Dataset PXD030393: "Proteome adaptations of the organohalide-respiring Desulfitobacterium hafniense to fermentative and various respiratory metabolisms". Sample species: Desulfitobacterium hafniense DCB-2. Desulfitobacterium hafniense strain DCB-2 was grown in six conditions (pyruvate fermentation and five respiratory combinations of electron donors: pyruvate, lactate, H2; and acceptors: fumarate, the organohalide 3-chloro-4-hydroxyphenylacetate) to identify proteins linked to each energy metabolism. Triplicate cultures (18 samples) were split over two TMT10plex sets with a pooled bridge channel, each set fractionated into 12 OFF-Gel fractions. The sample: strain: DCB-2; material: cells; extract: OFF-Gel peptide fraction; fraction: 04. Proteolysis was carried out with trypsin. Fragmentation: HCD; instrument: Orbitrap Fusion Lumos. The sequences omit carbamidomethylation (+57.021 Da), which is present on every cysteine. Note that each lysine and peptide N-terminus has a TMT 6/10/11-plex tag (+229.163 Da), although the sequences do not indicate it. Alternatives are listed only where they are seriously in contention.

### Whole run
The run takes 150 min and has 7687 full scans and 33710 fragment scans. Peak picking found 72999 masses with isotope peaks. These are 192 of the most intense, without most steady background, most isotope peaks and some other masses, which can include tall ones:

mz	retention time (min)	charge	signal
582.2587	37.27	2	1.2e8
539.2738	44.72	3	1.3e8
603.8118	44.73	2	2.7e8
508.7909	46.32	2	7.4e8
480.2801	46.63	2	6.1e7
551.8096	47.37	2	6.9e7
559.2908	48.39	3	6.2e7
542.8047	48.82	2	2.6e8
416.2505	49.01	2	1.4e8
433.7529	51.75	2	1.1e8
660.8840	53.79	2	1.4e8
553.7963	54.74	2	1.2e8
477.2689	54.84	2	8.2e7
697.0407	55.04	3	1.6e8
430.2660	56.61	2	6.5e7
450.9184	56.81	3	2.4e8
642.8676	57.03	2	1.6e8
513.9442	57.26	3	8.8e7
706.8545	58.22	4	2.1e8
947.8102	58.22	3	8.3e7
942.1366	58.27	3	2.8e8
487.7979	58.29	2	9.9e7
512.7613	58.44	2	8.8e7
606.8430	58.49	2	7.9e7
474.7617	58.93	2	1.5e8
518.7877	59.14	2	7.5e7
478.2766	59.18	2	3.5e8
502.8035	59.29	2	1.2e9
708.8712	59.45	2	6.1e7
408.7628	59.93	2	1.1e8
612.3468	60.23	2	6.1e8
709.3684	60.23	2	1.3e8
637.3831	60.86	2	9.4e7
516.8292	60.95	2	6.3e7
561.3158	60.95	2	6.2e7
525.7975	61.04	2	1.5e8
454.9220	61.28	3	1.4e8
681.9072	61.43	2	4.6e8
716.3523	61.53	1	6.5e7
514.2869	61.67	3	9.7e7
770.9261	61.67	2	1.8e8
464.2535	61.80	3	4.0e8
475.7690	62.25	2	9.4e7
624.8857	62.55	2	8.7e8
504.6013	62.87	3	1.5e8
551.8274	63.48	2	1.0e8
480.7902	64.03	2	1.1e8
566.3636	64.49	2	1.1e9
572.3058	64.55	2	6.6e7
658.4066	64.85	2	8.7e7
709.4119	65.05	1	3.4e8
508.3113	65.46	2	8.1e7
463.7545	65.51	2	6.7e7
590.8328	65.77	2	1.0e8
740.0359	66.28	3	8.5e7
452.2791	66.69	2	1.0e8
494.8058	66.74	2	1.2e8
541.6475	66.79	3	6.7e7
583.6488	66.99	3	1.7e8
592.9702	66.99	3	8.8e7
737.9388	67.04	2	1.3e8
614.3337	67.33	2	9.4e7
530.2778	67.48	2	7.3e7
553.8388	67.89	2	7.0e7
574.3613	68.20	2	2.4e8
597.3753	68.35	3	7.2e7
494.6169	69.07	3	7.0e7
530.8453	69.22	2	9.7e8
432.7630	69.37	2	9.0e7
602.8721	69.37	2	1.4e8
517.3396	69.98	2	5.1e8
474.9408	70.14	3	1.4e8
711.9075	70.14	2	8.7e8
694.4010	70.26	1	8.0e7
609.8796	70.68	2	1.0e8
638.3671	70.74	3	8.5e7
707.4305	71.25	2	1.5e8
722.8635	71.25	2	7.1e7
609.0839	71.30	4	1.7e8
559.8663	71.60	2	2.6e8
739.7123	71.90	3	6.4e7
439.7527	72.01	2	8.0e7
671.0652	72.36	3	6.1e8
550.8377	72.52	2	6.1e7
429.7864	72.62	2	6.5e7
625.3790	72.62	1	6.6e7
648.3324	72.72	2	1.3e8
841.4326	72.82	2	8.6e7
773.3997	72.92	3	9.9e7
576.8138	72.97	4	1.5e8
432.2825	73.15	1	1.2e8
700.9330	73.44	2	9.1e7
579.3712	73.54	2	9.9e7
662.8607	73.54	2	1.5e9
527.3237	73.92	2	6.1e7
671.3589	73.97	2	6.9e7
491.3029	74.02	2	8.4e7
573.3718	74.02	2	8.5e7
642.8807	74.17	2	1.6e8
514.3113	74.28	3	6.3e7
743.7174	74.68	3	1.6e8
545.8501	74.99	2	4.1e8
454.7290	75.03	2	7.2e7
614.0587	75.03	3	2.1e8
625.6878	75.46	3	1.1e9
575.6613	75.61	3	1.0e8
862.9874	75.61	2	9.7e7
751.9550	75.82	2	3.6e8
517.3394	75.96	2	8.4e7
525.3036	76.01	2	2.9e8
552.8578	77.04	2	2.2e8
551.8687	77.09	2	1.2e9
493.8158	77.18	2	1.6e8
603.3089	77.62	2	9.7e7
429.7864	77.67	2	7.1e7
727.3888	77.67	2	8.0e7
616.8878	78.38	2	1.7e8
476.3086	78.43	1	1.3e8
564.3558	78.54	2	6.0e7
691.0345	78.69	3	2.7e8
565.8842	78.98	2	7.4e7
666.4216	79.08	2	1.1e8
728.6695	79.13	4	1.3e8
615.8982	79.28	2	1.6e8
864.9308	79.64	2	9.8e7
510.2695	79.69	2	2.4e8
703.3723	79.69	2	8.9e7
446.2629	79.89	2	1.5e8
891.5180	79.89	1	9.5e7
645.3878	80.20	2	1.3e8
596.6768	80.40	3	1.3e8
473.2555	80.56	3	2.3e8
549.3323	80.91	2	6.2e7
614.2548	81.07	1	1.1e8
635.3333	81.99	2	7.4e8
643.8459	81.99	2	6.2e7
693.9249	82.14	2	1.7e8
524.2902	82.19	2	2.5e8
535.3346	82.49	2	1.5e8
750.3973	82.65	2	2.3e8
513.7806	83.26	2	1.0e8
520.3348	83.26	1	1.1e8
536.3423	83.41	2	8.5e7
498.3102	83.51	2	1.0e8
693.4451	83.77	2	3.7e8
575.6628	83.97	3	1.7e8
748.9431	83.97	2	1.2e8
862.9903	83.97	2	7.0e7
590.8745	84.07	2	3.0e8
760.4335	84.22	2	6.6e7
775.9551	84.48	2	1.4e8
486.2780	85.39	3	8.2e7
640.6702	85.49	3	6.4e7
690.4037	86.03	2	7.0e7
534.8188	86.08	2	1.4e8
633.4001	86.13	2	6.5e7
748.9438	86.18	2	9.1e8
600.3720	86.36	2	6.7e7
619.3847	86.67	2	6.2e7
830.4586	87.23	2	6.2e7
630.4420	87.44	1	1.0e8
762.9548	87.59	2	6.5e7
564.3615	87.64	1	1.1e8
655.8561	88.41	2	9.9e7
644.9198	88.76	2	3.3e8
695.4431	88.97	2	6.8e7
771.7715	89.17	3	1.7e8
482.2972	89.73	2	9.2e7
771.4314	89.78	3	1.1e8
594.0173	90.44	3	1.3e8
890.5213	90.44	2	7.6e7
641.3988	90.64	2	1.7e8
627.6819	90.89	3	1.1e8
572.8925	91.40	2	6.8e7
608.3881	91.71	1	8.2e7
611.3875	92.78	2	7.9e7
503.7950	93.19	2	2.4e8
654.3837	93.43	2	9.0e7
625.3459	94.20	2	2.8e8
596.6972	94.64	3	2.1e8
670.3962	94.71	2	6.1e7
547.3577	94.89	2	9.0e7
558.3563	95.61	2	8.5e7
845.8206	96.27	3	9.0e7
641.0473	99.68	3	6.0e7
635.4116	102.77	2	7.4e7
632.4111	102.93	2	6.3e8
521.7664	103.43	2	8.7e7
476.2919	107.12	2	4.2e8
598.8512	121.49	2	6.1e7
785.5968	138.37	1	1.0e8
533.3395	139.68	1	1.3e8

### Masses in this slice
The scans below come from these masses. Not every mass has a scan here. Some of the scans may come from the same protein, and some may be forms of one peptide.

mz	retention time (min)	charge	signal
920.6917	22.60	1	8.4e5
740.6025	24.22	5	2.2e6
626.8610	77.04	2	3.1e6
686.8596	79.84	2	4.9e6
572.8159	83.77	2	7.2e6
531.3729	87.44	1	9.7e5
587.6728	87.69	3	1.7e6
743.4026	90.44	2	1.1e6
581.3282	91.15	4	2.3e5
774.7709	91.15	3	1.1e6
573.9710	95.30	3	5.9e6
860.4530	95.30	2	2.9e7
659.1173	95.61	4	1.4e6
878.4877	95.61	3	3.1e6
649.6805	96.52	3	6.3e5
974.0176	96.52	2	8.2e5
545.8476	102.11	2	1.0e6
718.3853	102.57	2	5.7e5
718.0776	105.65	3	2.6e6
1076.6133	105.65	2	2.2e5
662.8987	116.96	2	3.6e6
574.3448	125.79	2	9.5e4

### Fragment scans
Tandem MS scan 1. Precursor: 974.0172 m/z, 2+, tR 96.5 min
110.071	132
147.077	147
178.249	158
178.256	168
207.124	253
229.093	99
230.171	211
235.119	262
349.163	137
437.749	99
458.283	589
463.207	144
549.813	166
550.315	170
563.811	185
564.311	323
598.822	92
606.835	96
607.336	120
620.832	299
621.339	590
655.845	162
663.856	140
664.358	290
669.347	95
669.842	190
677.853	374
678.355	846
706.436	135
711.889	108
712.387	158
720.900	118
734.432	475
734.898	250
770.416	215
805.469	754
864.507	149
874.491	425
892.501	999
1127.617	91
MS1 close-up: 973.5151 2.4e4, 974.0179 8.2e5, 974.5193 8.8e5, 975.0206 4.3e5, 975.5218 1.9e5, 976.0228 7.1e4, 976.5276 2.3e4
Ion assignments: {"892.501": "b6+", "805.469": "b5+", "458.283": "b2+", "734.432": "b4+", "874.491": "b6-H2O+", "677.853": "b10++", "620.832": "b9++", "235.119": "int(PH)", "207.124": "int(PH-CO)", "230.171": "intact tag", "563.811": "b8++", "864.507": "a6+", "147.077": "y1+", "463.207": "int(PHNN)", "349.163": "int(PHN)", "706.436": "a4+", "110.071": "imm. H", "229.093": "int(NN)", "669.347": "b10-NH3++"}
Sequences that fit:
1. LDYLASPHNNLAYVQ (prob. 99%)
Source protein: NADH-quinone oxidoreductase subunit D (nuoD, Q24UB8)

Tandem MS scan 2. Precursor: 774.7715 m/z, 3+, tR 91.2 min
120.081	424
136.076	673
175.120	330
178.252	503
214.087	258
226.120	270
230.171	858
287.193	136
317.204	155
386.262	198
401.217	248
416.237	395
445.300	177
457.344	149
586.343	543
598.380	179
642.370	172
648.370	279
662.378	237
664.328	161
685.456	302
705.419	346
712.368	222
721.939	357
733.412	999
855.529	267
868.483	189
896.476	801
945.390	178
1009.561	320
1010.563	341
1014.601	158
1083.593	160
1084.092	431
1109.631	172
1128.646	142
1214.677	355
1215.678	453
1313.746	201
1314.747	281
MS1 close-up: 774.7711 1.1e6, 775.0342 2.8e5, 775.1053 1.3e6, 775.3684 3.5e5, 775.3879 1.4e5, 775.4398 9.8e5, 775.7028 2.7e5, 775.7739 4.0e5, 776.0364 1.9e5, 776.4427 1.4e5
Ion assignments: {"733.412": "b5+", "230.171": "intact tag", "896.476": "b6+", "136.076": "imm. Y", "586.343": "b4+", "1215.678": "y9+ 13C", "120.081": "imm. F", "416.237": "b2+", "1214.677": "y9+", "705.419": "a5+", "1010.563": "b7+ 13C", "175.120": "y1+", "1009.561": "b7+", "1314.747": "y10+ 13C", "648.370": "y10-H2O++", "855.529": "y5+", "401.217": "y3+", "1313.746": "y10+", "868.483": "a6+", "1109.631": "y8-H2O+", "287.193": "b1+"}
Sequences that fit:
1. GELGFYIVSNGTPKPER (prob. 99%)
Source protein: NADH-quinone oxidoreductase subunit D (nuoD, Q24UB8)

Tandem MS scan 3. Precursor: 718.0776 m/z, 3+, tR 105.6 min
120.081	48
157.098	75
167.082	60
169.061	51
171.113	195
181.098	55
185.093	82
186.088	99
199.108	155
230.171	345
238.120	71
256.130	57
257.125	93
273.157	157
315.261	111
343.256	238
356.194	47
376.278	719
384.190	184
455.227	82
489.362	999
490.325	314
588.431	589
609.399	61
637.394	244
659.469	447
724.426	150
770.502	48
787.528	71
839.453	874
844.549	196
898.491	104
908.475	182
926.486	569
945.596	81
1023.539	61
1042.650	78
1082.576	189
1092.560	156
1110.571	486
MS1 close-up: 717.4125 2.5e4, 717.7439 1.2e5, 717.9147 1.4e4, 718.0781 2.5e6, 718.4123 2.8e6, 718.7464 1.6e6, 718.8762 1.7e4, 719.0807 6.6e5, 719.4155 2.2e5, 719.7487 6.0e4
Ion assignments: {"489.362": "y2+", "839.453": "b5+", "376.278": "y1+", "588.431": "y3+", "926.486": "b6+", "1110.571": "b8+", "659.469": "y4+", "230.171": "intact tag", "490.325": "b2+", "637.394": "b3+", "343.256": "b1+", "844.549": "y6+", "171.113": "int(AV)", "1082.576": "a8+", "384.190": "int(PTGQ)", "908.475": "b6-H2O+", "1092.560": "b8-H2O+", "199.108": "int(PT)", "724.426": "b4+", "315.261": "a1+", "898.491": "a6+", "186.088": "int(GQ)", "257.125": "int(GQA)", "185.093": "int(SP)", "455.227": "int(PTGQA)", "945.596": "y7+", "1042.650": "y8+", "157.098": "int(SP-CO)", "238.120": "int(PTG-H2O)", "787.528": "y5+", "1023.539": "b7+", "609.399": "a3+", "167.082": "int(SP-H2O)", "256.130": "int(PTG)", "181.098": "int(PT-H2O)", "120.081": "imm. F", "770.502": "y5-NH3+", "356.194": "int(GQAV)"}
Sequences that fit:
1. LFFSDSPSPTGQAVIK (prob. 99%)
Source protein: Flagellar protein FliL (Dhaf_4144, B8FTR0)

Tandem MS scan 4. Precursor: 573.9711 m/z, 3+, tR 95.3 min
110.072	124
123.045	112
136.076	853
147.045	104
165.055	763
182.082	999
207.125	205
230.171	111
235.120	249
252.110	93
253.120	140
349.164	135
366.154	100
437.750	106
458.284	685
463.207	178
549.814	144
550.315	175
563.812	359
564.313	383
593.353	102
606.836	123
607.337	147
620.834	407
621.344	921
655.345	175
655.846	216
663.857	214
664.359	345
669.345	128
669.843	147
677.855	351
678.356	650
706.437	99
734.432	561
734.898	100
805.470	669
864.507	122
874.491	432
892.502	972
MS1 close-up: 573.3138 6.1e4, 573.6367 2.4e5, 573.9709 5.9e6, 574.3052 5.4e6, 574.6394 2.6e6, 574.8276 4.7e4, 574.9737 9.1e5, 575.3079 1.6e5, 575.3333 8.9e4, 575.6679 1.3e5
Relative to scan 1, this peptide measures about 227.13 Da lighter. Recurring here: scan 1's b2+, b4+, b5+, b6+, b8++, b9++ and b10++.
Ion assignments: {"182.082": "y1+", "892.502": "b6+", "621.344": "b3+", "136.076": "imm. Y", "458.284": "b2+", "805.470": "b5+", "734.432": "b4+", "874.491": "b6-H2O+", "620.834": "b9++", "564.313": "b8++ 13C", "563.812": "b8++", "677.855": "b10++", "235.120": "int(PH)", "207.125": "int(PH-CO)", "463.207": "int(PHNN)", "669.843": "b10-NH3++ 13C", "253.120": "y2+", "349.164": "int(PHN)", "669.345": "b10-NH3++", "110.072": "imm. H", "864.507": "a6+", "230.171": "intact tag", "593.353": "a3+", "366.154": "int(HNN)", "706.437": "a4+", "252.110": "int(HN)"}
Sequences that fit:
1. LDYLASPHNNLAY (prob. 99%)
Source protein: NADH-quinone oxidoreductase subunit D (nuoD, Q24UB8)

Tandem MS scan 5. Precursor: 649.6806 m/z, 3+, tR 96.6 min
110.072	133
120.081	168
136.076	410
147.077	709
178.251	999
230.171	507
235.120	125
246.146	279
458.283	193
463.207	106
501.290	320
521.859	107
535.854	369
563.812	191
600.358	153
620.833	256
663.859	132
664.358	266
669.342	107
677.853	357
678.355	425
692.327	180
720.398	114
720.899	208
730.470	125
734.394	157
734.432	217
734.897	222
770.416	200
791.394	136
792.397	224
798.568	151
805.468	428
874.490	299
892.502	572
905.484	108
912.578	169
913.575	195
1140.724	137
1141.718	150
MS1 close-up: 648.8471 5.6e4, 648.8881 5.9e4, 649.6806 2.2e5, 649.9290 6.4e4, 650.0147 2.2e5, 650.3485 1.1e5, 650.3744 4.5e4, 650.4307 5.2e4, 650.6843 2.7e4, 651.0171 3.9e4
The same neutral mass as scan 1, at another charge and at about the same time. Recurring here: that scan's b2+, b4+, b5+, b6+, b8++, b9++, b10++ and y1+.
Ion assignments: {"147.077": "y1+", "892.502": "b6+", "230.171": "intact tag", "805.468": "b5+", "678.355": "b10++ 13C", "136.076": "imm. Y", "677.853": "b10++", "874.490": "b6-H2O+", "246.146": "y2+", "620.833": "b9++", "734.897": "b11++ 13C", "734.432": "b4+", "458.283": "b2+", "563.812": "b8++", "734.394": "b11++", "110.072": "imm. H", "235.120": "int(PH)", "669.342": "b10-NH3++", "463.207": "int(PHNN)"}
Sequences that fit:
1. LDYLASPHNNLAYVQ (prob. 99%)
Source protein: NADH-quinone oxidoreductase subunit D (nuoD, Q24UB8)

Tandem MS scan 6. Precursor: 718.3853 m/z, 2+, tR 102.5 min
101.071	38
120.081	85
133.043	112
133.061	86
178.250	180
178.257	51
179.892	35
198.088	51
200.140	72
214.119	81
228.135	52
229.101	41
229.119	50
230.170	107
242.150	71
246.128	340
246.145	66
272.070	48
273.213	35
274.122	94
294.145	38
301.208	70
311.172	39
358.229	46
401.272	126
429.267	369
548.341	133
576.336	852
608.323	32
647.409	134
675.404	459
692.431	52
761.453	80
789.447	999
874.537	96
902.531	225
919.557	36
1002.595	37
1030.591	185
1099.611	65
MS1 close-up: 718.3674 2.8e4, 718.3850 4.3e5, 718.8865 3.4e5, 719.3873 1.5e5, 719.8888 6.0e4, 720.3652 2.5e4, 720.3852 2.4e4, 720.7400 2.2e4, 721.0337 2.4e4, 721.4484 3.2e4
Ion assignments: {"789.447": "b6+", "576.336": "b4+", "675.404": "b5+", "429.267": "b3+", "246.128": "int(CL-CO)", "902.531": "b7+", "1030.591": "b8+", "647.409": "a5+", "548.341": "a4+", "401.272": "a3+", "133.043": "imm. C(cam)", "230.170": "intact tag", "874.537": "a7+", "274.122": "int(CL)", "133.061": "y1+", "120.081": "imm. F", "214.119": "int(VN)", "761.453": "a6+", "242.150": "int(LQ)", "301.208": "b1+", "246.145": "y2+", "228.135": "y2-H2O+", "229.119": "y2-NH3+", "358.229": "b2+", "101.071": "imm. Q", "1002.595": "a8+", "273.213": "a1+"}
Sequences that fit:
1. AGAFVNLQCLN (prob. 99%)
Source protein: NADH-quinone oxidoreductase subunit D (nuoD, Q24UB8)

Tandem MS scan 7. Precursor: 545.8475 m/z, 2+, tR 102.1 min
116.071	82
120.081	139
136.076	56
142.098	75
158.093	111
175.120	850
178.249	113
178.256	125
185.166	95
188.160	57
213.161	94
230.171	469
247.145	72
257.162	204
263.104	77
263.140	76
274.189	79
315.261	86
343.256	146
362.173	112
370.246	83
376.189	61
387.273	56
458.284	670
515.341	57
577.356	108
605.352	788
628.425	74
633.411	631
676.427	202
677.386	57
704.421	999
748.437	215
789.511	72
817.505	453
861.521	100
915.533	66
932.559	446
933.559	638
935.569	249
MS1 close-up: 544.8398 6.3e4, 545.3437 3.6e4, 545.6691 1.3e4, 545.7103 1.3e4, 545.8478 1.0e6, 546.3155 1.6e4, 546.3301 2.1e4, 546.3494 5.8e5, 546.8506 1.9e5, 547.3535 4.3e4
Ion assignments: {"704.421": "b4+", "175.120": "y1+", "605.352": "b3+", "458.284": "b2+", "633.411": "y5+", "230.171": "intact tag", "817.505": "b5+", "748.437": "y6+", "257.162": "y2-NH3+", "676.427": "a4+", "343.256": "b1+", "120.081": "imm. F", "362.173": "int(DFV)", "158.093": "y1-NH3+", "577.356": "a3+", "185.166": "int(VI-CO)", "213.161": "int(VI)", "315.261": "a1+", "370.246": "y3-NH3+", "274.189": "y2+", "263.104": "int(DF)", "247.145": "int(FV)", "789.511": "a5+", "387.273": "y3+"}
Sequences that fit:
1. LDFVIVR (prob. 99%)
Source protein: Diacylglycerol kinase catalytic region (Dhaf_2392, B8FTI7)

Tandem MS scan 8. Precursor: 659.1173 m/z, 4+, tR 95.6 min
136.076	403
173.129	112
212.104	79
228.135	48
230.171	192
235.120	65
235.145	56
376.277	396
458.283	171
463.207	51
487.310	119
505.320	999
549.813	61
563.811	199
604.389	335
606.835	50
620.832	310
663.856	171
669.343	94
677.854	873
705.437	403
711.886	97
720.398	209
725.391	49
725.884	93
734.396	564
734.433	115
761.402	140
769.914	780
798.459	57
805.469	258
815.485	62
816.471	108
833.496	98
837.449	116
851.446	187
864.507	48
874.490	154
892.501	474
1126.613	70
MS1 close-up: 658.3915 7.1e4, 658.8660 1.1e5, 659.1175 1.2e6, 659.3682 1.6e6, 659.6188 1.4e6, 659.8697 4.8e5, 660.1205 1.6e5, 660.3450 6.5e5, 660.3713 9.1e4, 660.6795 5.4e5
Against scan 5, the neutral mass is about 686.42 Da heavier. Shared peaks include scan 5's b2+, b4+, b5+, b6+, b8++, b9++, b10++ and b11++. Shifted by that mass: scan 5's y1+ to 833.496 (y5+ here).
Ion assignments: {"505.320": "y2+", "677.854": "b10++", "769.914": "b12++", "734.396": "b11++", "892.501": "b6+", "136.076": "imm. Y", "705.437": "y4+", "376.277": "y1+", "604.389": "y3+", "620.832": "b9++", "805.469": "b5+", "563.811": "b8++", "230.171": "intact tag", "851.446": "b13++", "458.283": "b2+", "874.490": "b6-H2O+", "761.402": "b12-NH3++", "487.310": "y2-H2O+", "734.433": "b4+", "816.471": "y5-NH3+", "833.496": "y5+", "669.343": "b10-NH3++", "725.884": "b11-NH3++", "1126.613": "b8+", "235.120": "int(PH)", "815.485": "y5-H2O+", "463.207": "int(PHNN)", "725.391": "b11-H2O++", "864.507": "a6+", "228.135": "int(NL)"}
Sequences that fit:
1. LDYLASPHNNLAYVQTVEK (prob. 99%)
Source protein: NADH-quinone oxidoreductase subunit D (nuoD, Q24UB8)

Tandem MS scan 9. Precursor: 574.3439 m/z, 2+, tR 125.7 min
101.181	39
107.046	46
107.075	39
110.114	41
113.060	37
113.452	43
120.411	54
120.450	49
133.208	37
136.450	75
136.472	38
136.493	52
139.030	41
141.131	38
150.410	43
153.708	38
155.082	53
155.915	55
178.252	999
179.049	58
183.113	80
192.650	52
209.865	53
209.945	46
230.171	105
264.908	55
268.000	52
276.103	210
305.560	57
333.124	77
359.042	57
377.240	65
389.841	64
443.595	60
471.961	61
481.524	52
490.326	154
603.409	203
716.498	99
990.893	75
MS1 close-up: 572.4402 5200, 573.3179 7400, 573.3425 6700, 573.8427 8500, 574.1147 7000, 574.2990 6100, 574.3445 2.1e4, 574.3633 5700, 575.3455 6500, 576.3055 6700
Ion assignments: {"276.103": "y2+", "603.409": "b3+", "490.326": "b2+", "230.171": "intact tag", "716.498": "b4+", "333.124": "y3+", "377.240": "b1+", "179.049": "y1+"}
Sequences that fit:
1. FLLIVGPC (prob. 99%)
Source protein: Phospho-2-dehydro-3-deoxyheptonate aldolase (Dhaf_2517, B8FUD1)

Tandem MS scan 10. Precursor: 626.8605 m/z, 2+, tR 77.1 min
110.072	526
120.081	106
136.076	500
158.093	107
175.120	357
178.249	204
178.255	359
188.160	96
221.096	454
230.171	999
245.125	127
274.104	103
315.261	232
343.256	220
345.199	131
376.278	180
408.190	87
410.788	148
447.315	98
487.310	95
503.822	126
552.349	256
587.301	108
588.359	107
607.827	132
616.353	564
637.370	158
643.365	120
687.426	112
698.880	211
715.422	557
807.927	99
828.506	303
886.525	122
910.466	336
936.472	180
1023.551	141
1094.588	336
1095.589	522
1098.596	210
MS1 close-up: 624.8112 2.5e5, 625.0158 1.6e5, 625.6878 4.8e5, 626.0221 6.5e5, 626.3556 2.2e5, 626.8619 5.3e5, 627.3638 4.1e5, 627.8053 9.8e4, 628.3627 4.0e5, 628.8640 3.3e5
Ion assignments: {"230.171": "intact tag", "616.353": "b4+", "715.422": "b5+", "136.076": "imm. Y", "175.120": "y1+", "910.466": "y8+", "828.506": "b6+", "315.261": "a1+", "343.256": "b1+", "637.370": "y5+", "245.125": "y2-NH3+", "687.426": "a5+", "158.093": "y1-NH3+", "588.359": "a4+", "274.104": "int(SGE)", "487.310": "b3+", "408.190": "y3-NH3+"}
Sequences that fit:
1. ISGEVLYSR (prob. 99%)
Source protein: Phospho-2-dehydro-3-deoxyheptonate aldolase (Dhaf_2517, B8FUD1)

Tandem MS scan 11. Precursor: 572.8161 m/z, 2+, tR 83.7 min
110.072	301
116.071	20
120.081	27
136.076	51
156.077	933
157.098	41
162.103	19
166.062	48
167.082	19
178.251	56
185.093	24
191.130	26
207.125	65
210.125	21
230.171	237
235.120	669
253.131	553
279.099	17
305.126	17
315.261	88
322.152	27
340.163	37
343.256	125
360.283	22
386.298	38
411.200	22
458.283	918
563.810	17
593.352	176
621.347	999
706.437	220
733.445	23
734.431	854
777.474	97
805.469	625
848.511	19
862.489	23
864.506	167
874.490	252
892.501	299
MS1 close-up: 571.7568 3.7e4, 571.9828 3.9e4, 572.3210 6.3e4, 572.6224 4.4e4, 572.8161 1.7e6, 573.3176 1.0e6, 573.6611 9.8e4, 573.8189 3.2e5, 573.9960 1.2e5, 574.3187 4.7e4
Against scan 4, the neutral mass is about 575.27 Da lighter. Shared peaks include that scan's b2+, b3+, b4+, b5+ and b6+.
Ion assignments: {"621.347": "b3+", "156.077": "y1+", "458.283": "b2+", "734.431": "b4+", "235.120": "y2-H2O+", "805.469": "b5+", "253.131": "y2+", "110.072": "imm. H", "892.501": "b6+", "874.490": "b6-H2O+", "230.171": "intact tag", "706.437": "a4+", "593.352": "a3+", "864.506": "a6+", "343.256": "b1+", "777.474": "a5+", "315.261": "a1+", "136.076": "imm. Y", "157.098": "int(SP-CO)", "340.163": "y3+", "322.152": "y3-H2O+", "185.093": "int(SP)", "411.200": "y4+", "167.082": "int(SP-H2O)", "279.099": "int(DY)", "563.810": "precursor-H2O++"}
Sequences that fit:
1. LDYLASPH (prob. 99%)
Source protein: NADH-quinone oxidoreductase subunit D (nuoD, Q24UB8)

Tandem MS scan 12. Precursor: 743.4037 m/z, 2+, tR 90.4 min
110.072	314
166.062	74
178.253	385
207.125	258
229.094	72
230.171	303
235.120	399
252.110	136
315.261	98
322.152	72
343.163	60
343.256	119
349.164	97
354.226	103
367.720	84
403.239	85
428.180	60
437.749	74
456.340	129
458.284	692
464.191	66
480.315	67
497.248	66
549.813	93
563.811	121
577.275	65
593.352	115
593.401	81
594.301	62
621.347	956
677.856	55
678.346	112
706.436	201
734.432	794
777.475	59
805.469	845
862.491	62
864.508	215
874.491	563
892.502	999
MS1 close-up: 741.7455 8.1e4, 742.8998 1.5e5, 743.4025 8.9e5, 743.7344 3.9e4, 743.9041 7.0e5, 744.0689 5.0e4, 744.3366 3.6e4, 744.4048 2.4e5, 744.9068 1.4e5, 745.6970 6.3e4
Relative to scan 4, the neutral mass is about 234.10 Da lighter. Recurring here: scan 4's b2+, b3+, b4+, b5+, b6+, b8++ and b10++.
Ion assignments: {"892.502": "b6+", "621.347": "b3+", "805.469": "b5+", "734.432": "b4+", "458.284": "b2+", "874.491": "b6-H2O+", "235.120": "int(PH)", "110.072": "imm. H", "230.171": "intact tag", "207.125": "int(PH-CO)", "864.508": "a6+", "706.436": "a4+", "252.110": "int(HN)", "563.811": "b8++", "343.256": "b1+", "593.352": "a3+", "315.261": "a1+", "349.164": "int(PHN)", "322.152": "int(SPH)", "229.094": "int(NN)", "497.248": "y4+", "577.275": "y5-NH3+", "594.301": "y5+", "343.163": "y3-NH3+", "777.475": "a5+", "677.856": "b10++"}
Sequences that fit:
1. LDYLASPHNNL (prob. 99%)
Source protein: NADH-quinone oxidoreductase subunit D (nuoD, Q24UB8)

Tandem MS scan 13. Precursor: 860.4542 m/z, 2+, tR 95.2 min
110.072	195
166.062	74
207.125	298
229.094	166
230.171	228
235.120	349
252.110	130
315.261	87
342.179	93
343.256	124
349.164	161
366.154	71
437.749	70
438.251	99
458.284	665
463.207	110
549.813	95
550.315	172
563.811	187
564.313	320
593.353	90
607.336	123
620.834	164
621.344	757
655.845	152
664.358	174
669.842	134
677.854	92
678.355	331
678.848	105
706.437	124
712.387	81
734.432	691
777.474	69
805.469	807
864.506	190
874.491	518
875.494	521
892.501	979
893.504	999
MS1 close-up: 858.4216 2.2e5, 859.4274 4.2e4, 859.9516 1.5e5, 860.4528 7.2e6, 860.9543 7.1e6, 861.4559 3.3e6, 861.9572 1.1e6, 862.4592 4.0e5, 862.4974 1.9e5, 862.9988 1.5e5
Same neutral mass as scan 4, at another charge and at about the same time. Recurring here: that scan's b2+, b3+, b4+, b5+, b6+, b8++, b9++ and b10++.
Ion assignments: {"893.504": "b6+ 13C", "892.501": "b6+", "805.469": "b5+", "621.344": "b3+", "734.432": "b4+", "458.284": "b2+", "875.494": "b6-H2O+ 13C", "874.491": "b6-H2O+", "235.120": "int(PH)", "207.125": "int(PH-CO)", "230.171": "intact tag", "110.072": "imm. H", "864.506": "a6+", "563.811": "b8++", "229.094": "int(NN)", "620.834": "b9++", "349.164": "int(PHN)", "252.110": "int(HN)", "343.256": "b1+", "706.437": "a4+", "463.207": "int(PHNN)", "342.179": "int(NNL)", "677.854": "b10++", "593.353": "a3+", "315.261": "a1+", "366.154": "int(HNN)", "777.474": "a5+"}
Sequences that fit:
1. LDYLASPHNNLAY (prob. 99%)
Source protein: NADH-quinone oxidoreductase subunit D (nuoD, Q24UB8)

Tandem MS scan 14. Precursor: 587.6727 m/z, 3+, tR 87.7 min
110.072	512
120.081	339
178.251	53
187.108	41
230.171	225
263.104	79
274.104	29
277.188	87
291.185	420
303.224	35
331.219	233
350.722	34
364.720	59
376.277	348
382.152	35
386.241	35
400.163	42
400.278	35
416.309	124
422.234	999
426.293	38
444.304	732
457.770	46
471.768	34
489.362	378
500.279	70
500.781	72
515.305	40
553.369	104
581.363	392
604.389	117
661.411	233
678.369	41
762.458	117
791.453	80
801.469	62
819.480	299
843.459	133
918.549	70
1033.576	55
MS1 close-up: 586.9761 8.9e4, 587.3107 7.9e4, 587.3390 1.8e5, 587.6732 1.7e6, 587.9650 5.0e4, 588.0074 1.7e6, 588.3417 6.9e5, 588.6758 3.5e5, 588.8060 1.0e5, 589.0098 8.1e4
Ion assignments: {"422.234": "b5++", "444.304": "b2+", "110.072": "imm. H", "291.185": "b3++", "581.363": "b3+", "489.362": "y2+", "376.277": "y1+", "120.081": "imm. F", "819.480": "y6+", "331.219": "b1+", "661.411": "y4+", "230.171": "intact tag", "843.459": "b5+", "416.309": "a2+", "604.389": "y3+", "762.458": "y5+", "553.369": "a3+", "263.104": "int(FD)", "500.781": "b7++ 13C", "500.279": "b7++", "918.549": "y7+", "801.469": "y6-H2O+", "364.720": "b4++", "1033.576": "y8+", "400.163": "int(HFD)", "426.293": "b2-H2O+", "303.224": "a1+", "471.768": "b6++", "274.104": "int(TGD)"}
Sequences that fit:
1. TIHFDVGTGDLK (prob. 99%)
Source protein: Probable chemoreceptor glutamine deamidase CheD (cheD, B8FTP6)

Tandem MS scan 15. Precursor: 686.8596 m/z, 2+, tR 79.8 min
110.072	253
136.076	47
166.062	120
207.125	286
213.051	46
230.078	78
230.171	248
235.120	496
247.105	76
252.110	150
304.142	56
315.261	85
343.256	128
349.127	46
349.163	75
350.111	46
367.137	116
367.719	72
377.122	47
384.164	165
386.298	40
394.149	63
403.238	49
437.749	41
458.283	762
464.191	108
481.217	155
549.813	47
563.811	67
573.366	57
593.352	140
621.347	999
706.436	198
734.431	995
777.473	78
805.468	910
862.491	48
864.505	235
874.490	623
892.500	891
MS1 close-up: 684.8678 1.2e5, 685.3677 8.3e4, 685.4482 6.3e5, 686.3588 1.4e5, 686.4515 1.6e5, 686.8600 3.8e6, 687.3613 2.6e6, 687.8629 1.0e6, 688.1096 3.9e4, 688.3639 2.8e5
Relative to scan 12, the neutral mass is about 113.09 Da lighter. The peaks in common include scan 12's b1+, b2+, b3+, b4+, b5+, b6+ and b8++. Moved by the same mass: scan 12's y4+ to 384.164 (y3+ here), y5+ to 481.217 (y4+ here).
Ion assignments: {"621.347": "b3+", "734.431": "b4+", "805.468": "b5+", "892.500": "b6+", "458.283": "b2+", "874.490": "b6-H2O+", "235.120": "int(PH)", "207.125": "int(PH-CO)", "110.072": "imm. H", "230.171": "intact tag", "864.505": "a6+", "706.436": "a4+", "384.164": "y3+", "481.217": "y4+", "252.110": "int(HN)", "593.352": "a3+", "343.256": "b1+", "367.137": "y3-NH3+", "464.191": "y4-NH3+", "315.261": "a1+", "230.078": "y2-NH3+", "777.473": "a5+", "247.105": "y2+", "349.163": "int(PHN)", "563.811": "b8++", "136.076": "imm. Y"}
Sequences that fit:
1. LDYLASPHNN (prob. 99%)
Source protein: NADH-quinone oxidoreductase subunit D (nuoD, Q24UB8)

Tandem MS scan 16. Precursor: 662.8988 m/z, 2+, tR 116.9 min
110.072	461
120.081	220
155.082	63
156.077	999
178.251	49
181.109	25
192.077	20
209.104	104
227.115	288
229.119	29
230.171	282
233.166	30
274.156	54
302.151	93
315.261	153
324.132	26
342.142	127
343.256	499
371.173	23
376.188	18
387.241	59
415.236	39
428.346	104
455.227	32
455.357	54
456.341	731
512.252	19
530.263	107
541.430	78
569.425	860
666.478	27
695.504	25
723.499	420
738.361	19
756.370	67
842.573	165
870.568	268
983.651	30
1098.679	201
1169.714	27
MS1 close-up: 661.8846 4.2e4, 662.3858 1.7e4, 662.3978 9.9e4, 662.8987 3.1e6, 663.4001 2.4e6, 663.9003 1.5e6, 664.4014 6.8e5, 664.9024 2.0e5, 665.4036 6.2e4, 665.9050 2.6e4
Ion assignments: {"156.077": "y1+", "569.425": "b3+", "456.341": "b2+", "343.256": "b1+", "110.072": "imm. H", "723.499": "b5+", "227.115": "y2+", "230.171": "intact tag", "870.568": "b6+", "120.081": "imm. F", "1098.679": "b8+", "842.573": "a6+", "315.261": "a1+", "342.142": "y3+", "530.263": "int(PGFID)", "209.104": "y2-H2O+", "428.346": "a2+", "302.151": "int(PGF)", "541.430": "a3+", "756.370": "y7+", "155.082": "int(PG)", "415.236": "int(LPGF)", "455.227": "y4+", "983.651": "b7+", "229.119": "int(ID)", "666.478": "b4+", "1169.714": "b9+", "324.132": "y3-H2O+", "695.504": "a5+", "738.361": "y7-H2O+", "376.188": "int(FID)"}
Sequences that fit:
1. LILPGFIDAH (prob. 99%)
Source protein: Amidohydrolase (Dhaf_1389, B8G2C7)

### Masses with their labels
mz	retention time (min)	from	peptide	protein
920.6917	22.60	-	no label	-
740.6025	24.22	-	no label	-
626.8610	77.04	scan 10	ISGEVLYSR	Phospho-2-dehydro-3-deoxyheptonate aldolase (B8FUD1)
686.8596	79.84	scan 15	LDYLASPHNN	nuoD
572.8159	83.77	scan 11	LDYLASPH	nuoD
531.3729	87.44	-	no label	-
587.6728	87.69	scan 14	TIHFDVGTGDLK	cheD
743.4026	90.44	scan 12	LDYLASPHNNL	nuoD
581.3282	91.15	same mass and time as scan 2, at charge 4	GELGFYIVSNGTPKPER	nuoD
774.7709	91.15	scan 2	GELGFYIVSNGTPKPER	nuoD
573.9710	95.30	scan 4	LDYLASPHNNLAY	nuoD
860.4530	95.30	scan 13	LDYLASPHNNLAY	nuoD
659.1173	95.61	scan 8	LDYLASPHNNLAYVQTVEK	nuoD
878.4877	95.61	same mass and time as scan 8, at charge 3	LDYLASPHNNLAYVQTVEK	nuoD
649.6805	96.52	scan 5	LDYLASPHNNLAYVQ	nuoD
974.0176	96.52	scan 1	LDYLASPHNNLAYVQ	nuoD
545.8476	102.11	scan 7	LDFVIVR	Diacylglycerol kinase catalytic region (B8FTI7)
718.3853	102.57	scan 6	AGAFVNLQCLN	nuoD
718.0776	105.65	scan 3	LFFSDSPSPTGQAVIK	Flagellar protein FliL (B8FTR0)
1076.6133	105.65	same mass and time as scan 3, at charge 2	LFFSDSPSPTGQAVIK	Flagellar protein FliL (B8FTR0)
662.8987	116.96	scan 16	LILPGFIDAH	Amidohydrolase (B8G2C7)
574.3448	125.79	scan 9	FLLIVGPC	Phospho-2-dehydro-3-deoxyheptonate aldolase (B8FUD1)

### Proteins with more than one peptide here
- Scans 1, 2, 4, 5, 6, 8, 11, 12, 13 and 15: 8 peptides of NADH-quinone oxidoreductase subunit D (nuoD, Q24UB8). These scans cover residues 71-89, 312-328 and 333-343 of its 370 residues.
- Scans 9 and 10: 2 peptides of Phospho-2-dehydro-3-deoxyheptonate aldolase (Dhaf_2517, B8FUD1). These scans cover residues 47-54 and 278-286 of its 342 residues.